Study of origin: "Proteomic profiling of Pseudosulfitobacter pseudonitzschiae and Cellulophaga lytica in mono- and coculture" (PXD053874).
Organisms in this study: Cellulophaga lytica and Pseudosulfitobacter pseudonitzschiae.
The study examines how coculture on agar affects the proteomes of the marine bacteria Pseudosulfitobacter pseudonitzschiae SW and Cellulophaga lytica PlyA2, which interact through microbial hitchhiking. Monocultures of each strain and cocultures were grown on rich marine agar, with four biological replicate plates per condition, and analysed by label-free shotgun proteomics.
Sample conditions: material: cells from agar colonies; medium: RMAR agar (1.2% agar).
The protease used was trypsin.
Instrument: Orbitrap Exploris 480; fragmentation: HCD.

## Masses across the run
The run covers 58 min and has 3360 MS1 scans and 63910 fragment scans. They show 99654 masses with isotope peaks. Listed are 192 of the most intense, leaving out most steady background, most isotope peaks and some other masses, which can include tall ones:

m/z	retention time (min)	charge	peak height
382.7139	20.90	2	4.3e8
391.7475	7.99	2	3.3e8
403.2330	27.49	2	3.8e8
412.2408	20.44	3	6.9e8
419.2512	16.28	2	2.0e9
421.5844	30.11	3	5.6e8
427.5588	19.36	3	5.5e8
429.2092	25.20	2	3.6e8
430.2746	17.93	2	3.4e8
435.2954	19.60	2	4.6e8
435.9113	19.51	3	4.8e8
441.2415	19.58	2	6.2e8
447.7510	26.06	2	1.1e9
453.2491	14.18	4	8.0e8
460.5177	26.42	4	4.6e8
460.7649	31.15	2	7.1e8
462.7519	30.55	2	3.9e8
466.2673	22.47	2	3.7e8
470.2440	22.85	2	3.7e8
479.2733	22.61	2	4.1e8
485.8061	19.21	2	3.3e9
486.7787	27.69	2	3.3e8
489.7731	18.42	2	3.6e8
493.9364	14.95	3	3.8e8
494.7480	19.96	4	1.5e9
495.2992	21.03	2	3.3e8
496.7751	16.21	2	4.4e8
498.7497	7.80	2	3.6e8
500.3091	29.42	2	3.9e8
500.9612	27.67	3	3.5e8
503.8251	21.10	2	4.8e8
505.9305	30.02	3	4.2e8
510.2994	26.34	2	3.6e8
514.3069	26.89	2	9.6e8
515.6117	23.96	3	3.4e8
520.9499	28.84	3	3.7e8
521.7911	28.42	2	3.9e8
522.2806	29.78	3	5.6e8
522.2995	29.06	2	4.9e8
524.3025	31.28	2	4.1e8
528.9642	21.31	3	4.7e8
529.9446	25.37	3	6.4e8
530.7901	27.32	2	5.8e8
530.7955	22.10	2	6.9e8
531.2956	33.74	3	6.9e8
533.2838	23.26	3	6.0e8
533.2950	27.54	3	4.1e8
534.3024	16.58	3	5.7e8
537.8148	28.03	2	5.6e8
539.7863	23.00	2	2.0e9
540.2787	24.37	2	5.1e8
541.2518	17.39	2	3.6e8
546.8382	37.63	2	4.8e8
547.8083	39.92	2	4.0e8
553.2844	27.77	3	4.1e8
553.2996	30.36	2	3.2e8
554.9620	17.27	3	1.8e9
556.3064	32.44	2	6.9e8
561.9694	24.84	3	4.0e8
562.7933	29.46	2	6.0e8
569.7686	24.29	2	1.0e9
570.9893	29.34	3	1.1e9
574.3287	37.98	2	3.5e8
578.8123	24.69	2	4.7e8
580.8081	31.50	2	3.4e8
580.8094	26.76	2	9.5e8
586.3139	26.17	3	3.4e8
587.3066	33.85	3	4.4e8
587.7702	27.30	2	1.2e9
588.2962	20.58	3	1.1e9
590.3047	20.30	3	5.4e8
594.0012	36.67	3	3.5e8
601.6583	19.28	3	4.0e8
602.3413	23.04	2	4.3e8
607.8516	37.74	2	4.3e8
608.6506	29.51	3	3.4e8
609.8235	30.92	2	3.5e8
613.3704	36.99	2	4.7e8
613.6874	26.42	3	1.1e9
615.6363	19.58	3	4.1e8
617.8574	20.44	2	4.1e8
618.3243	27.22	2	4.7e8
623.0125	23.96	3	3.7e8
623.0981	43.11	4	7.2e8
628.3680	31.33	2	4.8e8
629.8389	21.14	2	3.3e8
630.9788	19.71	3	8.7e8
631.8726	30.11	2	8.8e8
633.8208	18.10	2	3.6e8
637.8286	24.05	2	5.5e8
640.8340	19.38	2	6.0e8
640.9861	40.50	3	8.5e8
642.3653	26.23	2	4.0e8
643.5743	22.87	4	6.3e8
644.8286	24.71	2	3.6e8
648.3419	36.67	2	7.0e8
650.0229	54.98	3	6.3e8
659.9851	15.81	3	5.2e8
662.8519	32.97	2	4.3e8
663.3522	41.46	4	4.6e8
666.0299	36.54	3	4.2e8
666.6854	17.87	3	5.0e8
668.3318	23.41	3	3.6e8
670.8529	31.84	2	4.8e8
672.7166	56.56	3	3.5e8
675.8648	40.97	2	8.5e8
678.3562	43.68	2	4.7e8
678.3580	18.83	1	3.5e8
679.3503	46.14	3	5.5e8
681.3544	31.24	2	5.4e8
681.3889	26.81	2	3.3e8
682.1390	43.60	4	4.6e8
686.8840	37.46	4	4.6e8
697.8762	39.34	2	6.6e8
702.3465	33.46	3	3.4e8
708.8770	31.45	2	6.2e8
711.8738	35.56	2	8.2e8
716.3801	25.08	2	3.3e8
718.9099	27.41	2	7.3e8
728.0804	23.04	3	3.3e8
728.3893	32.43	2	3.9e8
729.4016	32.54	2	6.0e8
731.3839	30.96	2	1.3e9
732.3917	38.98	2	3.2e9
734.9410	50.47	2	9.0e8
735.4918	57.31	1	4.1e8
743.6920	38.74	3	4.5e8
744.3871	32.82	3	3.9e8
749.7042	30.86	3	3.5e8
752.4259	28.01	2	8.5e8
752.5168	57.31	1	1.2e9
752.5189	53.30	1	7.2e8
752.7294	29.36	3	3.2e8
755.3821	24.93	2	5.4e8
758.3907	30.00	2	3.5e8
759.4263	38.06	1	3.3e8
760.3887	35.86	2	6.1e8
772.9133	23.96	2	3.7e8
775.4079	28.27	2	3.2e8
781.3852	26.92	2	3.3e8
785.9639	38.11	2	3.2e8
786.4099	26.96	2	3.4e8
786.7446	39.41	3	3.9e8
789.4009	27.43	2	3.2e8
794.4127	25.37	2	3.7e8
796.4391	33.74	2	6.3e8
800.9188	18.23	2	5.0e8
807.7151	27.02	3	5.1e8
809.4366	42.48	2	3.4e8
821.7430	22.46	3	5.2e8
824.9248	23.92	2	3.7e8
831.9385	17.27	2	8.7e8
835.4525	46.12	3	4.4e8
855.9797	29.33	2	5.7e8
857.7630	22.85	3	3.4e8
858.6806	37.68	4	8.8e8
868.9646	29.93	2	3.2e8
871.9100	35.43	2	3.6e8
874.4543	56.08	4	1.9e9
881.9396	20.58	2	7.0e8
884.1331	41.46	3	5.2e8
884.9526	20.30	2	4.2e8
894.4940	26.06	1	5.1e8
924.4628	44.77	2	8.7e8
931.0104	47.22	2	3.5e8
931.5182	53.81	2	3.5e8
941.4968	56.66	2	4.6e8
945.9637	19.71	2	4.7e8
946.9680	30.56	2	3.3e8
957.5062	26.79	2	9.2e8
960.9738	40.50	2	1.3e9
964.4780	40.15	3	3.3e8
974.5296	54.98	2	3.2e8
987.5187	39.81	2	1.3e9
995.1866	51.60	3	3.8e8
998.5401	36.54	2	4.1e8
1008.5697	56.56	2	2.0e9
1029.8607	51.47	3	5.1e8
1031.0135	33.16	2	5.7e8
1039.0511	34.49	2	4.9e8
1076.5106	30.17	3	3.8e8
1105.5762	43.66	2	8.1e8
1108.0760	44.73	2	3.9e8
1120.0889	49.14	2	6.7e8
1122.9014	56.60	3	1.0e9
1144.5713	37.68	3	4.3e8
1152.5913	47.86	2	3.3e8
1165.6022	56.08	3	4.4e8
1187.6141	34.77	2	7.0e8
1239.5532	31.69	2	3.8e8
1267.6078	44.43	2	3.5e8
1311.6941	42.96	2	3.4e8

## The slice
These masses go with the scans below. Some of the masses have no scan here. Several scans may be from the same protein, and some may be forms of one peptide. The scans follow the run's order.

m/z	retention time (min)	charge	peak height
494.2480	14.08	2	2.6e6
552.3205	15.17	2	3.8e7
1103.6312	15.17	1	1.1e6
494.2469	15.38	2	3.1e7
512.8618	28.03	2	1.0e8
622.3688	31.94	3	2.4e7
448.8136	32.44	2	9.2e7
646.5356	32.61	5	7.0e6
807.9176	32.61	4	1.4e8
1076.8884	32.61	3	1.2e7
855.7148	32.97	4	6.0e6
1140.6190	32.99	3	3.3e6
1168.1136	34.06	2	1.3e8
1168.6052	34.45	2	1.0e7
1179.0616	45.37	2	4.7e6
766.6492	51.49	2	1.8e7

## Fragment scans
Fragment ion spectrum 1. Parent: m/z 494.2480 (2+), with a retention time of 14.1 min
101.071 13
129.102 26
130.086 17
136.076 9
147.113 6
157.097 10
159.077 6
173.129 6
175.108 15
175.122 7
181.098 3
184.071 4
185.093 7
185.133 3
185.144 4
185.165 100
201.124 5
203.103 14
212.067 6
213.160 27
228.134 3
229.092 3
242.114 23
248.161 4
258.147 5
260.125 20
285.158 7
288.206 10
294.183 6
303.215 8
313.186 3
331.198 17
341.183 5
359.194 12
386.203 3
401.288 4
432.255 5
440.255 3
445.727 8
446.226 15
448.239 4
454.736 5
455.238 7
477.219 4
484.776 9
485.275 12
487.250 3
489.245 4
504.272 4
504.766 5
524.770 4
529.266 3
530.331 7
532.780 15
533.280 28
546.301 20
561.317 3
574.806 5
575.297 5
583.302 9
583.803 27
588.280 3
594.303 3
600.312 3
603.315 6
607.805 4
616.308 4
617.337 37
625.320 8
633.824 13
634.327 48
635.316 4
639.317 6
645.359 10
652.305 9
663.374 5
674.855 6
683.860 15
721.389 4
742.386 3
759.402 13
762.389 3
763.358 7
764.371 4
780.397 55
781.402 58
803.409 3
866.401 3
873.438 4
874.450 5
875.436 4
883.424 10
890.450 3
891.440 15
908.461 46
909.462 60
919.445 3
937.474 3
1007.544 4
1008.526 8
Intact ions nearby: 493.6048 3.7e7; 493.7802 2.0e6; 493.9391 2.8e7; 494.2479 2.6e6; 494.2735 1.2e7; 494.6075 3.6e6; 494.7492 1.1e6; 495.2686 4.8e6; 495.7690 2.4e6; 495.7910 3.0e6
Sequence: NNNDEILR
Reliability: fairly high, 90%
Annotated peaks: y1 at 175.122, b2-NH3 at 212.067, b2 at 229.092, y2 at 288.206, y3 at 401.288, y4 at 530.331, y5 at 645.359, y6-NH3 at 742.386, y6 at 759.402, y7 at 873.438
Probable co-eluting peptide: IVTTGVQYANERK, 3+, precursor 493.60. Ions: y1 at 147.113, b2 at 213.160, y2 at 303.215, y3 at 432.255, y4 at 546.301, y5 at 617.337, y7 at 908.461

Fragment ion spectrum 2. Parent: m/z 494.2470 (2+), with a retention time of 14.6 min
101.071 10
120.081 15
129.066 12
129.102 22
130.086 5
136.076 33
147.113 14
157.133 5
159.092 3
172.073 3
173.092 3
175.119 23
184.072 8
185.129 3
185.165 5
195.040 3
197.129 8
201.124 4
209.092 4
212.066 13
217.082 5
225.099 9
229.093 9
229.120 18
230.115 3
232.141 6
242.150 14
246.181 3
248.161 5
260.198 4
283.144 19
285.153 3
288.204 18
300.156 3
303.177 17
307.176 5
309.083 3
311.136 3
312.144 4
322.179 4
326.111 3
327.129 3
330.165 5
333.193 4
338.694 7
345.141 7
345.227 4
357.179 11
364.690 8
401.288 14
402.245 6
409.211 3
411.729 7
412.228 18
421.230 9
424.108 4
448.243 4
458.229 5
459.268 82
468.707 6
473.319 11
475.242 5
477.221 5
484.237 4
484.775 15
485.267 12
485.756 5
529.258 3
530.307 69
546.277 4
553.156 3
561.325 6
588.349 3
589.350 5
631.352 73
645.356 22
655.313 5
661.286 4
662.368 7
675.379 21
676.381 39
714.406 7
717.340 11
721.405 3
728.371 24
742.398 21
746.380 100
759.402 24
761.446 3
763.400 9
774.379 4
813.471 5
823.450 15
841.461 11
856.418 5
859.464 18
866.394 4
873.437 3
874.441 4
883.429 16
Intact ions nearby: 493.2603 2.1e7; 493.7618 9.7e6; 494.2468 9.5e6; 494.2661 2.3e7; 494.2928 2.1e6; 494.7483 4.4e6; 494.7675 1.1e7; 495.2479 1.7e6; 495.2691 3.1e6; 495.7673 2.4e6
Same precursor as scan 1. Recurring here: scan 1's b2, y1, y2, y3, y5, y6 and y7.
Sequence: NNNDEILR
Reliability: fairly high, 90%
Annotated peaks: y1 at 175.119, b2-NH3 at 212.066, b2 at 229.093, y2 at 288.204, b3-NH3 at 326.111, y3 at 401.288, y5 at 645.356, y6 at 759.402, y7-NH3 at 856.418, y7 at 873.437
Probable co-eluting peptide: GALDTAGVAGR, 2+, precursor 494.27. Ions: b2 at 129.066, y2 at 232.141, b3 at 242.150, y3 at 303.177, b4 at 357.179, y4 at 402.245, y5 at 459.268, b6 at 529.258, y6 at 530.307, y7 at 631.352, y8 at 746.380, y9 at 859.464

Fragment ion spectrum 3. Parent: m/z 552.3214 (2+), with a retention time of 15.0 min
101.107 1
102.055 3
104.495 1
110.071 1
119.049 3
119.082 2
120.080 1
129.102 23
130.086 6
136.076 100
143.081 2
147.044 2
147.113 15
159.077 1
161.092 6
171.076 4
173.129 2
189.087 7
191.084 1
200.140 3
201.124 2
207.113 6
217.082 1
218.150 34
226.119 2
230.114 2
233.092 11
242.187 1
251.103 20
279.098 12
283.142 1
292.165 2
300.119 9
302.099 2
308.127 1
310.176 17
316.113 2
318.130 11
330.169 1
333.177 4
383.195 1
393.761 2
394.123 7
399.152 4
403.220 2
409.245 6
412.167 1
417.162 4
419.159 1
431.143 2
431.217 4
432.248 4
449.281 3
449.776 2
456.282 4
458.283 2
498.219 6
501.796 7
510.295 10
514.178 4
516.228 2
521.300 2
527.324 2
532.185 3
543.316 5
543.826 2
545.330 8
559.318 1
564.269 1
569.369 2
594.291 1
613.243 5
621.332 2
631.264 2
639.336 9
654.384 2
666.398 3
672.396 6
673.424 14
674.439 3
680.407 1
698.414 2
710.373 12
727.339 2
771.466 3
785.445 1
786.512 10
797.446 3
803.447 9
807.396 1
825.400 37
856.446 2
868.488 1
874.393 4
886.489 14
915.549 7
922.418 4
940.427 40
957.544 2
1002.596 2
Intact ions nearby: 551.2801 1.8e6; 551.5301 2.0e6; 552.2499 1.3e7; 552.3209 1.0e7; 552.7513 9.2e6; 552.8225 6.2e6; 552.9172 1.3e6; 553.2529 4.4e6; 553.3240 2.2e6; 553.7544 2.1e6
Sequence: TSEIKIVDAK
Reliability: high, 99%
Annotated peaks: imm. K at 101.107, imm. E at 102.055, y1-H2O at 129.102, y1-NH3 at 130.086, y1 at 147.113, a2 at 161.092, b2-H2O at 171.076, b2 at 189.087, y2-H2O at 200.140, y2-NH3 at 201.124, y2 at 218.150, b3-H2O at 300.119, b3 at 318.130, int SEI at 330.169, y3 at 333.177, y7^2 at 393.761, a4 at 403.220, b4 at 431.217, y4 at 432.248, y8-H2O^2 at 449.281, int KIVD at 456.282, y8^2 at 458.283, y9^2 at 501.796, y5-H2O at 527.324, precursor-H2O^2 at 543.316, y5 at 545.330, b5 at 559.318, b6-H2O at 654.384, b6 at 672.396, y6 at 673.424, b7 at 771.466, y7 at 786.512, b8-H2O at 868.488, b8 at 886.489, y8 at 915.549, b9 at 957.544, y9 at 1002.596

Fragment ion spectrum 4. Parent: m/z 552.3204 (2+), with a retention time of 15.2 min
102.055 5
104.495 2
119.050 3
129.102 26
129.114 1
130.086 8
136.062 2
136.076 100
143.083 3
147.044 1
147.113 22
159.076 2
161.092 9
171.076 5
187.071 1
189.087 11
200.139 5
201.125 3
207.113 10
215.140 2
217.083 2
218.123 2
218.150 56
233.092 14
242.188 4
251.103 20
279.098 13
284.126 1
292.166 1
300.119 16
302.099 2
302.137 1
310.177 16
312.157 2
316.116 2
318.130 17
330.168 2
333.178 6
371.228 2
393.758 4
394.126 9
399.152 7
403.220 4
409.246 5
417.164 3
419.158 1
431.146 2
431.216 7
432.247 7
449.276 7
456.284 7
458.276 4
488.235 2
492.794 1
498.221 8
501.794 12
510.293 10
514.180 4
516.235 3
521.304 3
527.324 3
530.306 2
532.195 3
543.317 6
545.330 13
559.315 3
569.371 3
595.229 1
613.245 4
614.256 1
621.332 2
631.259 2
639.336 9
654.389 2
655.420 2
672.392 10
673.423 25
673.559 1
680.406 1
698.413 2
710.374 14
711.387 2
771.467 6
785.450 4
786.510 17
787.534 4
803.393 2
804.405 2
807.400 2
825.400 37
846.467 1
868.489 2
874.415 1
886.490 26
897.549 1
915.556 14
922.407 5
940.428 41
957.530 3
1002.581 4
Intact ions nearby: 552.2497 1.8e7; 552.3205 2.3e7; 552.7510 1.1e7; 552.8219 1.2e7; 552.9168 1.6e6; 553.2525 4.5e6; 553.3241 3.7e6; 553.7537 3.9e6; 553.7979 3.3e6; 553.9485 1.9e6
The same precursor as scan 3 and at about the same time. Shared peaks include that scan's y5, y6, y7, y7^2, y8, y8^2, y9 and y9^2.
Sequence: TSEIKIVDAK
Reliability: high, 99%
Annotated peaks: imm. E at 102.055, y1-H2O at 129.102, y1-NH3 at 130.086, y1 at 147.113, int DA-CO at 159.076, a2 at 161.092, b2-H2O at 171.076, int DA at 187.071, b2 at 189.087, y2-H2O at 200.139, y2-NH3 at 201.125, int SE at 217.083, y2 at 218.150, int IK at 242.188, b3-H2O at 300.119, int SEI-H2O at 312.157, b3 at 318.130, int SEI at 330.168, y3 at 333.178, int EIK at 371.228, y7^2 at 393.758, a4 at 403.220, b4 at 431.216, y4 at 432.247, y8-H2O^2 at 449.276, int KIVD at 456.284, y8^2 at 458.276, y9-H2O^2 at 492.794, y9^2 at 501.794, y5-H2O at 527.324, precursor-H2O^2 at 543.317, y5 at 545.330, b5 at 559.315, b6-H2O at 654.389, y6-H2O at 655.420, b6 at 672.392, y6 at 673.423, b7 at 771.467, y7 at 786.510, b8-H2O at 868.489, b8 at 886.490, y8-H2O at 897.549, y8 at 915.556, b9 at 957.530, y9 at 1002.581

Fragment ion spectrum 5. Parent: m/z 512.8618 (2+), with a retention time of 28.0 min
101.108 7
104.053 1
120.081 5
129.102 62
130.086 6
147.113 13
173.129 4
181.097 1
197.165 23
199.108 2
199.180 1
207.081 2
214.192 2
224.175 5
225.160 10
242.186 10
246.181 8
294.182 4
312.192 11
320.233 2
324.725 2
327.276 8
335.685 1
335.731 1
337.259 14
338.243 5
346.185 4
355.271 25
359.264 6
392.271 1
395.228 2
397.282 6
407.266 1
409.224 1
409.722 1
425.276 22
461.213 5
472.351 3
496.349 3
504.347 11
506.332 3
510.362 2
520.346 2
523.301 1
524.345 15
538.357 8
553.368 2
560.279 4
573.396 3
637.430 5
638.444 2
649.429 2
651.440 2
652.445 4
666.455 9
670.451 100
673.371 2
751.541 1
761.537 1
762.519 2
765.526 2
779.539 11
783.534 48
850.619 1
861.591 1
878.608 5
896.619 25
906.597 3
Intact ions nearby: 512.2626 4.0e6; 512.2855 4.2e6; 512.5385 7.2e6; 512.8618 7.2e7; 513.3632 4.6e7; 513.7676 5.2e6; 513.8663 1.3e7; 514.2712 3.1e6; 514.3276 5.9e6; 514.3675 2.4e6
Sequence: KLIPTLLVK
Reliability: high, 99%
Annotated peaks: a1 at 101.108, y1-H2O at 129.102, y1-NH3 at 130.086, y1 at 147.113, int PT-H2O at 181.097, int PT at 199.108, a2 at 214.192, b2-H2O at 224.175, b2-NH3 at 225.160, b2 at 242.186, y2 at 246.181, int IPT-H2O at 294.182, int IPT at 312.192, b6-H2O^2 at 324.725, a3 at 327.276, y6^2 at 335.731, b3-H2O at 337.259, b3-NH3 at 338.243, b3 at 355.271, y3 at 359.264, y7^2 at 392.271, int LIPT at 425.276, y4 at 472.351, precursor-NH3^2 at 504.347, int PTLLV at 524.345, b5 at 553.368, y5 at 573.396, b6-NH3 at 649.429, y6-H2O at 652.445, b6 at 666.455, y6 at 670.451, a7 at 751.541, b7-NH3 at 762.519, y7-H2O at 765.526, b7 at 779.539, y7 at 783.534, a8 at 850.619, b8 at 878.608, y8 at 896.619

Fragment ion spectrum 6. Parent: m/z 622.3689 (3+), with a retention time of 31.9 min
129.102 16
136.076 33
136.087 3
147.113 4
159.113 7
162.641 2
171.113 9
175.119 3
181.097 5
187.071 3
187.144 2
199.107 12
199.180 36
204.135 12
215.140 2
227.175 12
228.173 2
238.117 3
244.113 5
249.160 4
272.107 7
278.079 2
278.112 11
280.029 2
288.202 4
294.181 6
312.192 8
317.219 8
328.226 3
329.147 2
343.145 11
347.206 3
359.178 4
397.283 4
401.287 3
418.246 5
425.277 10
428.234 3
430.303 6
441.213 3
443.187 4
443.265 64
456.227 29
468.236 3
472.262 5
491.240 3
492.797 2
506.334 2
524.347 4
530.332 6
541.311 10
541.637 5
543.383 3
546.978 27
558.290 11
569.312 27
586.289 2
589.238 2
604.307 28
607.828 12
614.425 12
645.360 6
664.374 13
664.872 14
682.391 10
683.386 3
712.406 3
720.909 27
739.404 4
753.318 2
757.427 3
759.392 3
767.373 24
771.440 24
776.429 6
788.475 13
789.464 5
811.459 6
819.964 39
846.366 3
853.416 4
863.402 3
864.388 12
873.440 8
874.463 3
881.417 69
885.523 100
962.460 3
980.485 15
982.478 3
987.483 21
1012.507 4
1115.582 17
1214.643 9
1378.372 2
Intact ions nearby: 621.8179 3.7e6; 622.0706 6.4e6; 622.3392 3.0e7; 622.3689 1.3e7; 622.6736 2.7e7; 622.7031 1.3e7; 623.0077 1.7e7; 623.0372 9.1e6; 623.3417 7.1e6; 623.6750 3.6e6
Relative to scan 1, this peptide measures about 877.60 Da heavier. Shared peaks include scan 1's y1, y2, y3, y4, y5, y6 and y7.
Sequence: LIPTLLVKNNNDEILR
Reliability: high, 99%
Annotated peaks: y1 at 175.119, a2 at 199.180, b2 at 227.175, y2 at 288.202, int IPT-H2O at 294.181, int IPT at 312.192, a4 at 397.283, y3 at 401.287, b4 at 425.277, int PTLLV at 524.347, y4 at 530.332, y14^3 at 546.978, y9^2 at 558.290, y10^2 at 607.828, y5 at 645.360, y11^2 at 664.374, y11^2 isotope at 664.872, y12-NH3^2 at 712.406, y12^2 at 720.909, y6 at 759.392, y13^2 at 771.440, b14^2 at 789.464, y14-NH3^2 at 811.459, y14^2 at 819.964, y7 at 873.440, y8 at 987.483, y9 at 1115.582, y10 at 1214.643

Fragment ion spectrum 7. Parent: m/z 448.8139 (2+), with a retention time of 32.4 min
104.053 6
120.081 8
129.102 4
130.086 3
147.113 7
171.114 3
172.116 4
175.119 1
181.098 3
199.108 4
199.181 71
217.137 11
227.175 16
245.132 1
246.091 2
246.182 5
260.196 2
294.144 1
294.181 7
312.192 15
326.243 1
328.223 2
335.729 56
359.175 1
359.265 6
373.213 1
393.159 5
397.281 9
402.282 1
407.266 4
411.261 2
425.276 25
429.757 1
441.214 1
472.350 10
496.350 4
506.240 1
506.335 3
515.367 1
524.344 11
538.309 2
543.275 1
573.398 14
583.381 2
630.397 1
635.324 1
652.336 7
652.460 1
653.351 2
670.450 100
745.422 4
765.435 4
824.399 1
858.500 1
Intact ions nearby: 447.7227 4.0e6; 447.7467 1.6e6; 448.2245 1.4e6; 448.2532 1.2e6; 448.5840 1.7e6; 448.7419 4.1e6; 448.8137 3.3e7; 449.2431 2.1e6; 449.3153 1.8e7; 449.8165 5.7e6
Sequence: LIPTLLVK
Reliability: low, 50%
Close rivals: IIPTILVK [low, 50%]
The sequence fits with Ile and with Leu.
Annotated peaks for the first candidate: y1-H2O at 129.102, y1-NH3 at 130.086, y1 at 147.113, int PT-CO at 171.114, int PT-H2O at 181.098, int PT at 199.108, a2 at 199.181, b2 at 227.175, y2 at 246.182, int IPT-H2O at 294.181, int IPT at 312.192, int LLV at 326.243, int TLL at 328.223, y6^2 at 335.729, y3 at 359.265, a4 at 397.281, b4-H2O at 407.266, b4 at 425.276, y4 at 472.350, int PTLLV at 524.344, y5 at 573.398, y6 at 670.450

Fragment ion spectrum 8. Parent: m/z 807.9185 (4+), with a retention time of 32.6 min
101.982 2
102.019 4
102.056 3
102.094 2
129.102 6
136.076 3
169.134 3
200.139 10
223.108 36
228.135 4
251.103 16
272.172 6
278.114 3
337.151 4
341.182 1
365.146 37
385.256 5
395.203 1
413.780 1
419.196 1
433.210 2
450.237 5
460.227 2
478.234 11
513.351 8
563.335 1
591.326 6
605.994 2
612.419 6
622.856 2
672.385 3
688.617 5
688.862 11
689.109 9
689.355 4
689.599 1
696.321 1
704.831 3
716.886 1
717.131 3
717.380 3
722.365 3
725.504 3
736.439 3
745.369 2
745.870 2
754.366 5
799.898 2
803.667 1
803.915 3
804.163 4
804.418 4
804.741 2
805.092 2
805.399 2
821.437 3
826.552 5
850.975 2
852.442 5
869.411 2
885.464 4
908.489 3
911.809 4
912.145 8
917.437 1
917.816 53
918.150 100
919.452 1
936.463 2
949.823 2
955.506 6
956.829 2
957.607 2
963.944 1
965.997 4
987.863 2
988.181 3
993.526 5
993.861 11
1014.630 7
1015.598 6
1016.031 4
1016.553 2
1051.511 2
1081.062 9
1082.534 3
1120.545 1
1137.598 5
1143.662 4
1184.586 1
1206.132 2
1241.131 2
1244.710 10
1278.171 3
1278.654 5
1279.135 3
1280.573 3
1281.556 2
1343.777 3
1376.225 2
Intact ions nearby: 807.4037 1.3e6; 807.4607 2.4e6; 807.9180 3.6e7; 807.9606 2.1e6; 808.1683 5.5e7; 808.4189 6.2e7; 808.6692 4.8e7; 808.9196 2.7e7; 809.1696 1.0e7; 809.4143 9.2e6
Sequence: SYNLPVGSHIMVDDNDKVTEGMTLVKIPR
Reliability: high, 99%
Annotated peaks: imm. E at 102.056, imm. Y at 136.076, int NL-CO at 200.139, a2 at 223.108, int NL at 228.135, b2 at 251.103, y2 at 272.172, int YN at 278.114, a3 at 337.151, int PVGS at 341.182, b3 at 365.146, y3 at 385.256, int GSHI at 395.203, y7^2 at 413.780, a4 at 450.237, b4-H2O at 460.227, b4 at 478.234, y4 at 513.351, y10-H2O^2 at 563.335, int PVGSHI at 591.326, y16^3 at 605.994, y5 at 612.419, y11^2 at 622.856, y12^2 at 672.385, y26^4 at 716.886, y26^4 isotope at 717.131, y26^4 2nd isotope at 717.380, y6 at 725.504, y13^2 at 736.439, precursor-NH3^4 at 803.667, precursor-NH3^4 isotope at 803.915, precursor-NH3^4 2nd isotope at 804.163, y21^3 at 804.418, y7 at 826.552, y15^2 at 850.975, y23^3 at 852.442, y24^3 at 885.464, y16^2 at 908.489, y25^3 at 917.816, y25^3 isotope at 918.150, y26^3 at 955.506, y8 at 957.607, y17^2 at 965.997, y27^3 at 993.526, y27^3 isotope at 993.861, y9 at 1014.630, b10-NH3 at 1051.511, y19^2 at 1081.062, y20^2 at 1137.598, y10 at 1143.662, y21^2 at 1206.132, y22-NH3^2 at 1241.131, y11 at 1244.710, y23^2 at 1278.171, y12 at 1343.777, y25^2 at 1376.225

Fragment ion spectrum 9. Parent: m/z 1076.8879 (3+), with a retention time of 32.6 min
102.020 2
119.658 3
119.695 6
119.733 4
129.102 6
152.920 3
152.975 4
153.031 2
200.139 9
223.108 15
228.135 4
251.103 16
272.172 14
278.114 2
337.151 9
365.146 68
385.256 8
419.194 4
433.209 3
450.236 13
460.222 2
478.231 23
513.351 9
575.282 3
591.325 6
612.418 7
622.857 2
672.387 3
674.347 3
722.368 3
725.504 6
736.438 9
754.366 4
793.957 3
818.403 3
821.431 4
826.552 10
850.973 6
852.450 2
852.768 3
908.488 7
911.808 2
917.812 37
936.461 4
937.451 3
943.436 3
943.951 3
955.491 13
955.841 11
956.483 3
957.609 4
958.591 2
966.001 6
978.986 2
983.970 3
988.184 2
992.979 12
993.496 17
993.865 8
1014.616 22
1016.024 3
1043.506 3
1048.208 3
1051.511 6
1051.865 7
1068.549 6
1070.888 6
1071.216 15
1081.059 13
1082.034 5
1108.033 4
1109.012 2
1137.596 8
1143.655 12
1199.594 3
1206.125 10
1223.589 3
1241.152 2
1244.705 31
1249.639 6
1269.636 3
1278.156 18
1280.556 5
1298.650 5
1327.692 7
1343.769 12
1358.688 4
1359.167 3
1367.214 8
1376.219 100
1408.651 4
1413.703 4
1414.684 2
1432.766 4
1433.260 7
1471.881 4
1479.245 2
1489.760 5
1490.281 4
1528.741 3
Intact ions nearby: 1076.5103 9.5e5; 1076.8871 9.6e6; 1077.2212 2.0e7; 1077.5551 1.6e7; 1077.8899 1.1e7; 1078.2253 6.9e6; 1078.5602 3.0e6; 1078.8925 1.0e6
The same neutral mass as scan 8, at another charge and at about the same time. Shared peaks include scan 8's y15^2, y16^2, y17^2, y19^2, y20^2, y21^2, y23^2 and y25^2.
Sequence: SYNLPVGSHIMVDDNDKVTEGMTLVKIPR
Reliability: high, 99%
Annotated peaks: int NL-CO at 200.139, a2 at 223.108, int NL at 228.135, b2 at 251.103, y2 at 272.172, int YN at 278.114, a3 at 337.151, b3 at 365.146, y3 at 385.256, a4 at 450.236, b4-H2O at 460.222, b4 at 478.231, y4 at 513.351, b5 at 575.282, int PVGSHI at 591.325, y5 at 612.418, y11^2 at 622.857, y12^2 at 672.387, b6 at 674.347, y6 at 725.504, y13^2 at 736.438, y14^2 at 793.957, b8 at 818.403, y7 at 826.552, y15^2 at 850.973, y16^2 at 908.488, b9-H2O at 937.451, b17^2 at 943.436, y17^2 at 966.001, b18-H2O^2 at 983.970, b18^2 at 992.979, y9 at 1014.616, b19^2 at 1043.506, b10-NH3 at 1051.511, b10 at 1068.549, precursor-H2O^3 at 1070.888, precursor-NH3^3 at 1071.216, y19^2 at 1081.059, b20^2 at 1108.033, y20^2 at 1137.596, y10 at 1143.655, b11 at 1199.594, y21^2 at 1206.125, y11 at 1244.705, y22^2 at 1249.639, y23-NH3^2 at 1269.636, y23^2 at 1278.156, b12 at 1298.650, y24^2 at 1327.692, y12 at 1343.769, y25-H2O^2 at 1367.214, y25^2 at 1376.219, b13 at 1413.703, y26^2 at 1432.766, y26^2 isotope at 1433.260, y13 at 1471.881, b27^2 at 1479.245, y27^2 at 1489.760

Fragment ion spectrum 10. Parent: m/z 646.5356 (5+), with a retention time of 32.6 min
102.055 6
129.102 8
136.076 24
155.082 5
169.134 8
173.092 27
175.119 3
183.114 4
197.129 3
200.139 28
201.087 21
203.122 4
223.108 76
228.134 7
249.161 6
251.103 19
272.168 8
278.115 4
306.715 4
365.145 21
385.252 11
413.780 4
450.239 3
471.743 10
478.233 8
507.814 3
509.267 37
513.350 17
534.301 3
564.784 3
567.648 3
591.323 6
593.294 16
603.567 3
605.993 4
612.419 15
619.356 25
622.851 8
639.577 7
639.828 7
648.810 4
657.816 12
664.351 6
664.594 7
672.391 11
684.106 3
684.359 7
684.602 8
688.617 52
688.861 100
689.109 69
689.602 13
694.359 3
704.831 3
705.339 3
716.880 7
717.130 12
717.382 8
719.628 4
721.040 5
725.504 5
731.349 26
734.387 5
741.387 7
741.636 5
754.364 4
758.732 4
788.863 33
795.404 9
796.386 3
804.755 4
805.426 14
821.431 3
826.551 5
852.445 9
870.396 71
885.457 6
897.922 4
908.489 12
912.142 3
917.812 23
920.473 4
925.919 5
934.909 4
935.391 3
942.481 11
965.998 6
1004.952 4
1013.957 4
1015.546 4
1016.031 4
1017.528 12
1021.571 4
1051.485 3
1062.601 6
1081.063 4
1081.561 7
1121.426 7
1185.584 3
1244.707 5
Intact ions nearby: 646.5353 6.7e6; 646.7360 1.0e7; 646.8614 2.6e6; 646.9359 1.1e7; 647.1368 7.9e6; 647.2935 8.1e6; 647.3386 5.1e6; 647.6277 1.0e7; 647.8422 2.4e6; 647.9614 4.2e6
Same neutral mass as scan 9, at another charge and at about the same time. The peaks in common include scan 9's y6, y7, y11, y11^2, y12^2, y16^2, y17^2 and y19^2.
Sequence: SYNLPVGSHIMVDDNDKVTEGMTLVKIPR
Reliability: high, 99%
Annotated peaks: imm. E at 102.055, imm. Y at 136.076, y1 at 175.119, a2 at 223.108, b2 at 251.103, y2 at 272.168, y5^2 at 306.715, b3 at 365.145, y3 at 385.252, y7^2 at 413.780, b4 at 478.233, y9^2 at 507.814, y4 at 513.350, y15^3 at 567.648, int PVGSHI at 591.323, y16^3 at 605.993, y5 at 612.419, y11^2 at 622.851, y12^2 at 672.391, y19^3 at 721.040, y6 at 725.504, y20^3 at 758.732, y7 at 826.551, y23^3 at 852.445, b16-H2O^2 at 870.396, y24^3 at 885.457, y16^2 at 908.489, y25^3 at 917.812, y17^2 at 965.998, y18^2 at 1015.546, y19^2 at 1081.063, y19^2 isotope at 1081.561, y11 at 1244.707

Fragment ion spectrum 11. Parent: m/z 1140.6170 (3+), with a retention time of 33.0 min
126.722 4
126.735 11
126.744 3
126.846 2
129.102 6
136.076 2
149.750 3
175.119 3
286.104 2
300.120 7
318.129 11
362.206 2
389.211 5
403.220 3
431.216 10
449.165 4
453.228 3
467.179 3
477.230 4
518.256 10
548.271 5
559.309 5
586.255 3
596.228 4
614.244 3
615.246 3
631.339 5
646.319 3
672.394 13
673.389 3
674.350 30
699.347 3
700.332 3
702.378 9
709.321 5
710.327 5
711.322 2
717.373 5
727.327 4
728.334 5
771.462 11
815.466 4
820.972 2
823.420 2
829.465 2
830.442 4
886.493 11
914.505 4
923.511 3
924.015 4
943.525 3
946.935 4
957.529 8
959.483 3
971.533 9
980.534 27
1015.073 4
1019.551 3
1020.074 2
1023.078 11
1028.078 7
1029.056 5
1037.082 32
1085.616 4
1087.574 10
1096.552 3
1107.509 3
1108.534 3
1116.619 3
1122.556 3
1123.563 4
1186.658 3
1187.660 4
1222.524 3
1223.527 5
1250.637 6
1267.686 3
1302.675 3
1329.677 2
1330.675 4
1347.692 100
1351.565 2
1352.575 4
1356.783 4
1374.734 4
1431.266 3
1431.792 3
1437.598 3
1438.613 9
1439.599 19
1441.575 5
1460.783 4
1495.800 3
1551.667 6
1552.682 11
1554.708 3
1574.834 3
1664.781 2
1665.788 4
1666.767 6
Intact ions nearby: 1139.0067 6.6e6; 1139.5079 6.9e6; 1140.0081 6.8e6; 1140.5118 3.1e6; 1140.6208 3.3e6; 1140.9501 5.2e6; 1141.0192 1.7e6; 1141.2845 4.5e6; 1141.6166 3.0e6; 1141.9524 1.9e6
Relative to scan 3, the neutral mass is about 2316.20 Da heavier. Shared peaks include that scan's b3, b4, b5, b6, b7, b8 and b9.
Sequence: TSEIKIVDAKTGITLSTSNIPYGSQLAIENGAK
Reliability: high, 99%
Annotated peaks: y1-H2O at 129.102, imm. Y at 136.076, b3-H2O at 300.120, b3 at 318.129, y4 at 389.211, a4 at 403.220, b4 at 431.216, y5 at 518.256, b5 at 559.309, y6 at 631.339, int PYGSQL at 646.319, b6 at 672.394, y13^2 at 674.350, y7 at 702.378, b7 at 771.462, y8 at 815.466, b16-NH3^2 at 820.972, b16^2 at 829.465, b8 at 886.493, b18-H2O^2 at 914.505, b18^2 at 923.511, b18^2 isotope at 924.015, y9 at 943.525, b9 at 957.529, b19-H2O^2 at 971.533, b19^2 at 980.534, b20-H2O^2 at 1028.078, b20^2 at 1037.082, b10 at 1085.616, y11 at 1087.574, b11 at 1186.658, b11 isotope at 1187.660, y12 at 1250.637, y25^2 at 1267.686, y13-H2O at 1329.677, y13-NH3 at 1330.675, y13 at 1347.692, b13 at 1356.783, y27^2 at 1374.734, y28^2 at 1431.266, y14 at 1460.783, y15 at 1574.834

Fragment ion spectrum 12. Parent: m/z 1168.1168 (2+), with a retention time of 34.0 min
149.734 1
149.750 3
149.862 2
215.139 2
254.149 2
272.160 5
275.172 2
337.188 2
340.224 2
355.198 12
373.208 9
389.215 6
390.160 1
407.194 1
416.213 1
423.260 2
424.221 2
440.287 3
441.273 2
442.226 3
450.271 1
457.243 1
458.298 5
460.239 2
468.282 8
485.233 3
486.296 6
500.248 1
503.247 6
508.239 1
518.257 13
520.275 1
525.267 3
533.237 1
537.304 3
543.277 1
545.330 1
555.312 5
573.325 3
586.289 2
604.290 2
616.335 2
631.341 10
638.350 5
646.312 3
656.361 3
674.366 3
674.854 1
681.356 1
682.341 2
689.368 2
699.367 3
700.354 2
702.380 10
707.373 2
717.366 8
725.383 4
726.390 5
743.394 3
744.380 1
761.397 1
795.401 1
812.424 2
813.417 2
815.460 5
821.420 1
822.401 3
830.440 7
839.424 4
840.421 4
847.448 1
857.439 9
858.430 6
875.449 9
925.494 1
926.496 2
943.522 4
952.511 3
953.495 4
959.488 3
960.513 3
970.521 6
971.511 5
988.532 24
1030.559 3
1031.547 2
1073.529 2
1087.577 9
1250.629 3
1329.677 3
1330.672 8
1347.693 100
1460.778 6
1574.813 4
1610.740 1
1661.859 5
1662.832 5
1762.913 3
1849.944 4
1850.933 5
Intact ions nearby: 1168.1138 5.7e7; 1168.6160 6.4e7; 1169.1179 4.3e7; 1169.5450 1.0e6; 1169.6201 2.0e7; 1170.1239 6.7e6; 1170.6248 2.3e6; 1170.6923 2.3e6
Against scan 11, the neutral mass is about 1084.61 Da lighter. The peaks in common include scan 11's y7, y8, y9, y11, y12, y13, y14 and y15.
Sequence: TGITLSTSNIPYGSQLAIENGAK
Reliability: high, 99%
Annotated peaks: int IT at 215.139, b3-H2O at 254.149, b3 at 272.160, y3 at 275.172, b4-H2O at 355.198, b4 at 373.208, y4 at 389.215, int STSN at 390.160, int TSNI at 416.213, a5 at 458.298, b5-H2O at 468.282, b5 at 486.296, y5-H2O at 500.248, y5 at 518.257, int PYGSQ at 533.237, a6 at 545.330, b6-H2O at 555.312, b6 at 573.325, y6 at 631.341, b7-H2O at 656.361, b7 at 674.366, y7 at 702.380, b8-H2O at 743.394, b8 at 761.397, y8 at 815.460, a9 at 847.448, b9-H2O at 857.439, b9-NH3 at 858.430, b9 at 875.449, y9-NH3 at 926.496, y9 at 943.522, b10-H2O at 970.521, b10-NH3 at 971.511, b10 at 988.532, y10 at 1030.559, y11 at 1087.577, y12 at 1250.629, y13-H2O at 1329.677, y13-NH3 at 1330.672, y13 at 1347.693, y14 at 1460.778, y15 at 1574.813, y16 at 1661.859, y17 at 1762.913, y18 at 1849.944, y18 isotope at 1850.933

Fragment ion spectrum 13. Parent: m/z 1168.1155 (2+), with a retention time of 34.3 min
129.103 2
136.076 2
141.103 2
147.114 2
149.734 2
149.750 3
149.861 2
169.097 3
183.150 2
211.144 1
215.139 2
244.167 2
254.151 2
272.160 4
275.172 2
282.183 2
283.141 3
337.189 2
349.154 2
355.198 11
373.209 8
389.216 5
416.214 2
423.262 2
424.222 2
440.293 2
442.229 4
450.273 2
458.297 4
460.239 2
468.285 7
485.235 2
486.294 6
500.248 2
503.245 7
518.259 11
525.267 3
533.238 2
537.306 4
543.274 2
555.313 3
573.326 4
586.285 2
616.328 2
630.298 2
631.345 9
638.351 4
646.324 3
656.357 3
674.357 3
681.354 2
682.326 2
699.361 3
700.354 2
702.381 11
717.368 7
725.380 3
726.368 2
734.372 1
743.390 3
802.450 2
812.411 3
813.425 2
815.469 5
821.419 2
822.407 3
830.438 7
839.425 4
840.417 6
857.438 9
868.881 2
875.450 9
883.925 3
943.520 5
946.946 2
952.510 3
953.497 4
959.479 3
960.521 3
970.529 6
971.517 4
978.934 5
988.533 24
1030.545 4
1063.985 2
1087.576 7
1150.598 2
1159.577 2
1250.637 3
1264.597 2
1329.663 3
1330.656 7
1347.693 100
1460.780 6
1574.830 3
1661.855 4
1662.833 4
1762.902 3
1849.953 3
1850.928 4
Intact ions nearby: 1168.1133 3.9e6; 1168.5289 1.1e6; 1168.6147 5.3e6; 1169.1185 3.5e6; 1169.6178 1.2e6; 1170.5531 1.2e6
Same precursor as scan 12 and at about the same time. The peaks in common include scan 12's y11, y12, y13, y14, y15, y16, y17 and y18.
Sequence: TGITLSTSNIPYGSQLAIENGAK
Reliability: high, 99%
Annotated peaks: y1-H2O at 129.103, imm. Y at 136.076, y1 at 147.114, int IP-CO at 183.150, int IP at 211.144, int IT at 215.139, a3 at 244.167, b3-H2O at 254.151, b3 at 272.160, y3 at 275.172, b4-H2O at 355.198, b4 at 373.209, y4 at 389.216, int TSNI at 416.214, a5 at 458.297, b5-H2O at 468.285, b5 at 486.294, y5-H2O at 500.248, y5 at 518.259, int PYGSQ at 533.238, b6-H2O at 555.313, b6 at 573.326, y6 at 631.345, int PYGSQL at 646.324, b7-H2O at 656.357, y13^2 at 674.357, y7 at 702.381, b8-H2O at 743.390, y8 at 815.469, b9-H2O at 857.438, b9 at 875.450, y9 at 943.520, b10-H2O at 970.529, b10-NH3 at 971.517, b10 at 988.533, y11 at 1087.576, y12 at 1250.637, y13-NH3 at 1330.656, y13 at 1347.693, y14 at 1460.780, y15 at 1574.830, y16 at 1661.855, y17 at 1762.902, y18 at 1849.953

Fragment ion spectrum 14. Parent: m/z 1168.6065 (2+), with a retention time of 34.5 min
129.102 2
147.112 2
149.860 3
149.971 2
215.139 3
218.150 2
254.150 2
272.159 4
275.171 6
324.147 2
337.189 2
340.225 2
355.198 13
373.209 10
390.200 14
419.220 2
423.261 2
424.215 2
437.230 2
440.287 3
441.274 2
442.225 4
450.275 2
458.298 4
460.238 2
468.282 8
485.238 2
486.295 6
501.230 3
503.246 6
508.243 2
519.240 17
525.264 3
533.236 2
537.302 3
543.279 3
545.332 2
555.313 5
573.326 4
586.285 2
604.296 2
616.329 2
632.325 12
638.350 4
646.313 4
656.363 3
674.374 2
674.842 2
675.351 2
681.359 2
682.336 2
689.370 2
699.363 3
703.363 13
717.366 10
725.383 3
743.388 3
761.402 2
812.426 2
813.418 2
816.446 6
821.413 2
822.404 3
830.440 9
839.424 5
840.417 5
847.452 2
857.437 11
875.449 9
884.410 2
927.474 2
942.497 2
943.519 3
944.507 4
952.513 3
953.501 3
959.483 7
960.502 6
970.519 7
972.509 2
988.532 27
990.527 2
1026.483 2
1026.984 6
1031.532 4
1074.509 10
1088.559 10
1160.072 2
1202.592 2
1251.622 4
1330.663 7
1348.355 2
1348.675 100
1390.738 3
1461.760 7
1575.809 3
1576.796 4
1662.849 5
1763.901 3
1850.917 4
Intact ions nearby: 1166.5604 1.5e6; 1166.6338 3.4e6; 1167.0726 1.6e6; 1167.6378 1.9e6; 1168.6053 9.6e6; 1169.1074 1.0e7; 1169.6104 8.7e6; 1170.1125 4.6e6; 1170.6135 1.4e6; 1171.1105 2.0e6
Relative to scan 12, the neutral mass is about 0.98 Da heavier. Shared peaks include scan 12's b4, b5, b6, b7, b8, b9, b10 and y3. Moved by the same mass: scan 12's y4 to 390.200, y5 to 519.240, y6 to 632.325, y7 to 703.363, y8 to 816.446.
Sequence: TGITLSTSNIPYGSQLAIEN(deam)GAK
Reliability: high, 99%
Annotated peaks: y1-H2O at 129.102, y1 at 147.112, int IT at 215.139, y2 at 218.150, b3-H2O at 254.150, b3 at 272.159, y3 at 275.171, b4-H2O at 355.198, b4 at 373.209, y4 at 390.200, a5 at 458.298, b5-H2O at 468.282, b5 at 486.295, y5-H2O at 501.230, y5 at 519.240, int PYGSQ at 533.236, a6 at 545.332, b6-H2O at 555.313, b6 at 573.326, y6 at 632.325, b7-H2O at 656.363, b7 at 674.374, y13^2 at 674.842, y7 at 703.363, b8-H2O at 743.388, b8 at 761.402, y8 at 816.446, a9 at 847.452, b9-H2O at 857.437, b9 at 875.449, y9-NH3 at 927.474, y9 at 944.507, b10-H2O at 970.519, b10 at 988.532, y10 at 1031.532, y11 at 1088.559, y12 at 1251.622, y13-H2O at 1330.663, y13 at 1348.675, y14 at 1461.760, y15 at 1575.809, y16 at 1662.849, y18 at 1850.917

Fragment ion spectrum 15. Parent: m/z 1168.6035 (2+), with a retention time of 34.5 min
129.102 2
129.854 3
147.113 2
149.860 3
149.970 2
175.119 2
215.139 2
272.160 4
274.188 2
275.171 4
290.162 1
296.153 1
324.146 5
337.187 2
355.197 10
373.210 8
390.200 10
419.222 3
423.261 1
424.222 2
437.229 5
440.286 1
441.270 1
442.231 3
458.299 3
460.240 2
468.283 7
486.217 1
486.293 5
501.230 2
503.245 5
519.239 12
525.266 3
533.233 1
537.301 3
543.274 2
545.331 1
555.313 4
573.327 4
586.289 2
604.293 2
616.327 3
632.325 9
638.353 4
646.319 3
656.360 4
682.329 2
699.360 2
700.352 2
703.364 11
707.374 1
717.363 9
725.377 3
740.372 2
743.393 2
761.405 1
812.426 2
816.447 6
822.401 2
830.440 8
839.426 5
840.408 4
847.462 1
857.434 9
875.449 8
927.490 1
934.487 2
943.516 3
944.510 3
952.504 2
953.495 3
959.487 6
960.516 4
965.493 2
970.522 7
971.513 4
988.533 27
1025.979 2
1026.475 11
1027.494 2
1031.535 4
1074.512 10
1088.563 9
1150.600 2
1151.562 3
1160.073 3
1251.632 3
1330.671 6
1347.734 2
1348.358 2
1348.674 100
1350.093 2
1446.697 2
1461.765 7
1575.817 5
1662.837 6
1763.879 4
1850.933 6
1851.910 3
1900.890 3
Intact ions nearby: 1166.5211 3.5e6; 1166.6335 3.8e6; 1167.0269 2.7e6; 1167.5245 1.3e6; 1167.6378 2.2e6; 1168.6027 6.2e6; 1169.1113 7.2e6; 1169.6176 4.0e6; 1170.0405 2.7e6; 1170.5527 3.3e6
Same precursor as scan 14 and at about the same time. Recurring here: scan 14's y10, y11, y12, y13, y14, y15, y16 and y18.
Sequence: TGITLSTSNIPYGSQLAIEN(deam)GAK
Reliability: high, 99%
Annotated peaks: y1-H2O at 129.102, y1 at 147.113, int IT at 215.139, b3 at 272.160, y3 at 275.171, b4-H2O at 355.197, b4 at 373.210, y4 at 390.200, a5 at 458.299, b5-H2O at 468.283, b5 at 486.293, y5-H2O at 501.230, y5 at 519.239, int PYGSQ at 533.233, a6 at 545.331, b6-H2O at 555.313, b6 at 573.327, y6 at 632.325, int PYGSQL at 646.319, b7-H2O at 656.360, y7 at 703.364, b8-H2O at 743.393, b8 at 761.405, y8 at 816.447, b9-H2O at 857.434, b9 at 875.449, y9-NH3 at 927.490, y9 at 944.510, b10-H2O at 970.522, b10-NH3 at 971.513, b10 at 988.533, y10 at 1031.535, y11 at 1088.563, y12 at 1251.632, y13-H2O at 1330.671, y13 at 1348.674, y14 at 1461.765, y15 at 1575.817, y16 at 1662.837, y17 at 1763.879, y18 at 1850.933

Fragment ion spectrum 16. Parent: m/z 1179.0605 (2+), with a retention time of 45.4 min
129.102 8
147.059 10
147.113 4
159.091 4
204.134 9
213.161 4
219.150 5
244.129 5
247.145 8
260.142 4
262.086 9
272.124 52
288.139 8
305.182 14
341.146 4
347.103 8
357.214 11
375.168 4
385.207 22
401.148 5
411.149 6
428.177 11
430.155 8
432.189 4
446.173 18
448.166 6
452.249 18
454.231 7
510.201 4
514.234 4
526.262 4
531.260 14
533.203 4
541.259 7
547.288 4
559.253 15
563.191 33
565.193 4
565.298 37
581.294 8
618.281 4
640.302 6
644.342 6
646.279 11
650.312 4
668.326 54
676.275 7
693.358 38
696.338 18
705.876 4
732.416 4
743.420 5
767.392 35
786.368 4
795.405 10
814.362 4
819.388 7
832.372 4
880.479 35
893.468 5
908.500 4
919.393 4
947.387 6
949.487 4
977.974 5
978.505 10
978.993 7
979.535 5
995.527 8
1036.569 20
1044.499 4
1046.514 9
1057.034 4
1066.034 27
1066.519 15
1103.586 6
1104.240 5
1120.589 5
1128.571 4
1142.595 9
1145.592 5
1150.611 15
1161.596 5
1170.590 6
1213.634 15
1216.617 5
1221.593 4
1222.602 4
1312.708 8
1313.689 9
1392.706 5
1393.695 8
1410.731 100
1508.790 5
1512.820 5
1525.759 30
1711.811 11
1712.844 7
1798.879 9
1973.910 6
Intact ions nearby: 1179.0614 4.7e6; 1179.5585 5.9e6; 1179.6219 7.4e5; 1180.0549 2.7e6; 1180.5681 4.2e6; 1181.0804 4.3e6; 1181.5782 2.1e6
Sequence: GDVIC[+71.0371]SWDPYNGVIVSEFTGK
Reliability: fairly high, 90%
Annotated peaks: y1-H2O at 129.102, y1 at 147.113, imm. W at 159.091, y2 at 204.134, int VI at 213.161, a3 at 244.129, int IC[+71.0371]-CO at 260.142, int C[+71.0371]S at 262.086, b3 at 272.124, int IC[+71.0371] at 288.139, y3 at 305.182, a4 at 357.214, int IC[+71.0371]S at 375.168, b4 at 385.207, int C[+71.0371]SW-H2O at 430.155, int PYNG at 432.189, int C[+71.0371]SW at 448.166, y4 at 452.249, a5 at 531.260, b5 at 559.253, int C[+71.0371]SWD at 563.191, y5 at 581.294, int PYNGVI at 644.342, b6 at 646.279, y6-H2O at 650.312, y6 at 668.326, y13^2 at 705.876, y7 at 767.392, b7-H2O at 814.362, b7 at 832.372, y8 at 880.479, a8 at 919.393, b8 at 947.387, y9 at 979.535, y10 at 1036.569, y11 at 1150.611, y12 at 1313.689, y13-H2O at 1392.706, y13-NH3 at 1393.695, y13 at 1410.731, y14 at 1525.759, y15 at 1711.811, y16 at 1798.879

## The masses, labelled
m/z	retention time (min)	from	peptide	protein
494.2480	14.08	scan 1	NNNDEILR	rpoC
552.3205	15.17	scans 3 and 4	TSEIKIVDAK	rpoC
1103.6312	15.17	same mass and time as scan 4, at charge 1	TSEIKIVDAK	rpoC
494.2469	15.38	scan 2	NNNDEILR	rpoC
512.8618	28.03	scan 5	KLIPTLLVK	rpoC
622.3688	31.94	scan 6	LIPTLLVKNNNDEILR	rpoC
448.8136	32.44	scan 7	LIPTLLVK (I or L uncertain)	rpoC
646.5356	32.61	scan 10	SYNLPVGSHIMVDDNDKVTEGMTLVKIPR	rpoC
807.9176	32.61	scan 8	SYNLPVGSHIMVDDNDKVTEGMTLVKIPR	rpoC
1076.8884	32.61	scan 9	SYNLPVGSHIMVDDNDKVTEGMTLVKIPR	rpoC
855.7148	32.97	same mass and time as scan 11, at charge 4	TSEIKIVDAKTGITLSTSNIPYGSQLAIENGAK	rpoC
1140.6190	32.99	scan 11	TSEIKIVDAKTGITLSTSNIPYGSQLAIENGAK	rpoC
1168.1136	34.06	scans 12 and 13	TGITLSTSNIPYGSQLAIENGAK	rpoC
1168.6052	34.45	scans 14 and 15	TGITLSTSNIPYGSQLAIEN(deam)GAK	rpoC
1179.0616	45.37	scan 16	GDVIC[+71.0371]SWDPYNGVIVSEFTGK	rpoC
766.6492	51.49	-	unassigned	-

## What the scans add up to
- Scans 1, 2, 3, 4, 5, 6, 7, 8, 9, 10, 11, 12, 13, 14, 15 and 16: 9 peptides of DNA-directed RNA polymerase subunit beta' (rpoC, F0RA29). These scans cover residues 994-1026, 1030-1050 and 1084-1129 of its 1432 residues.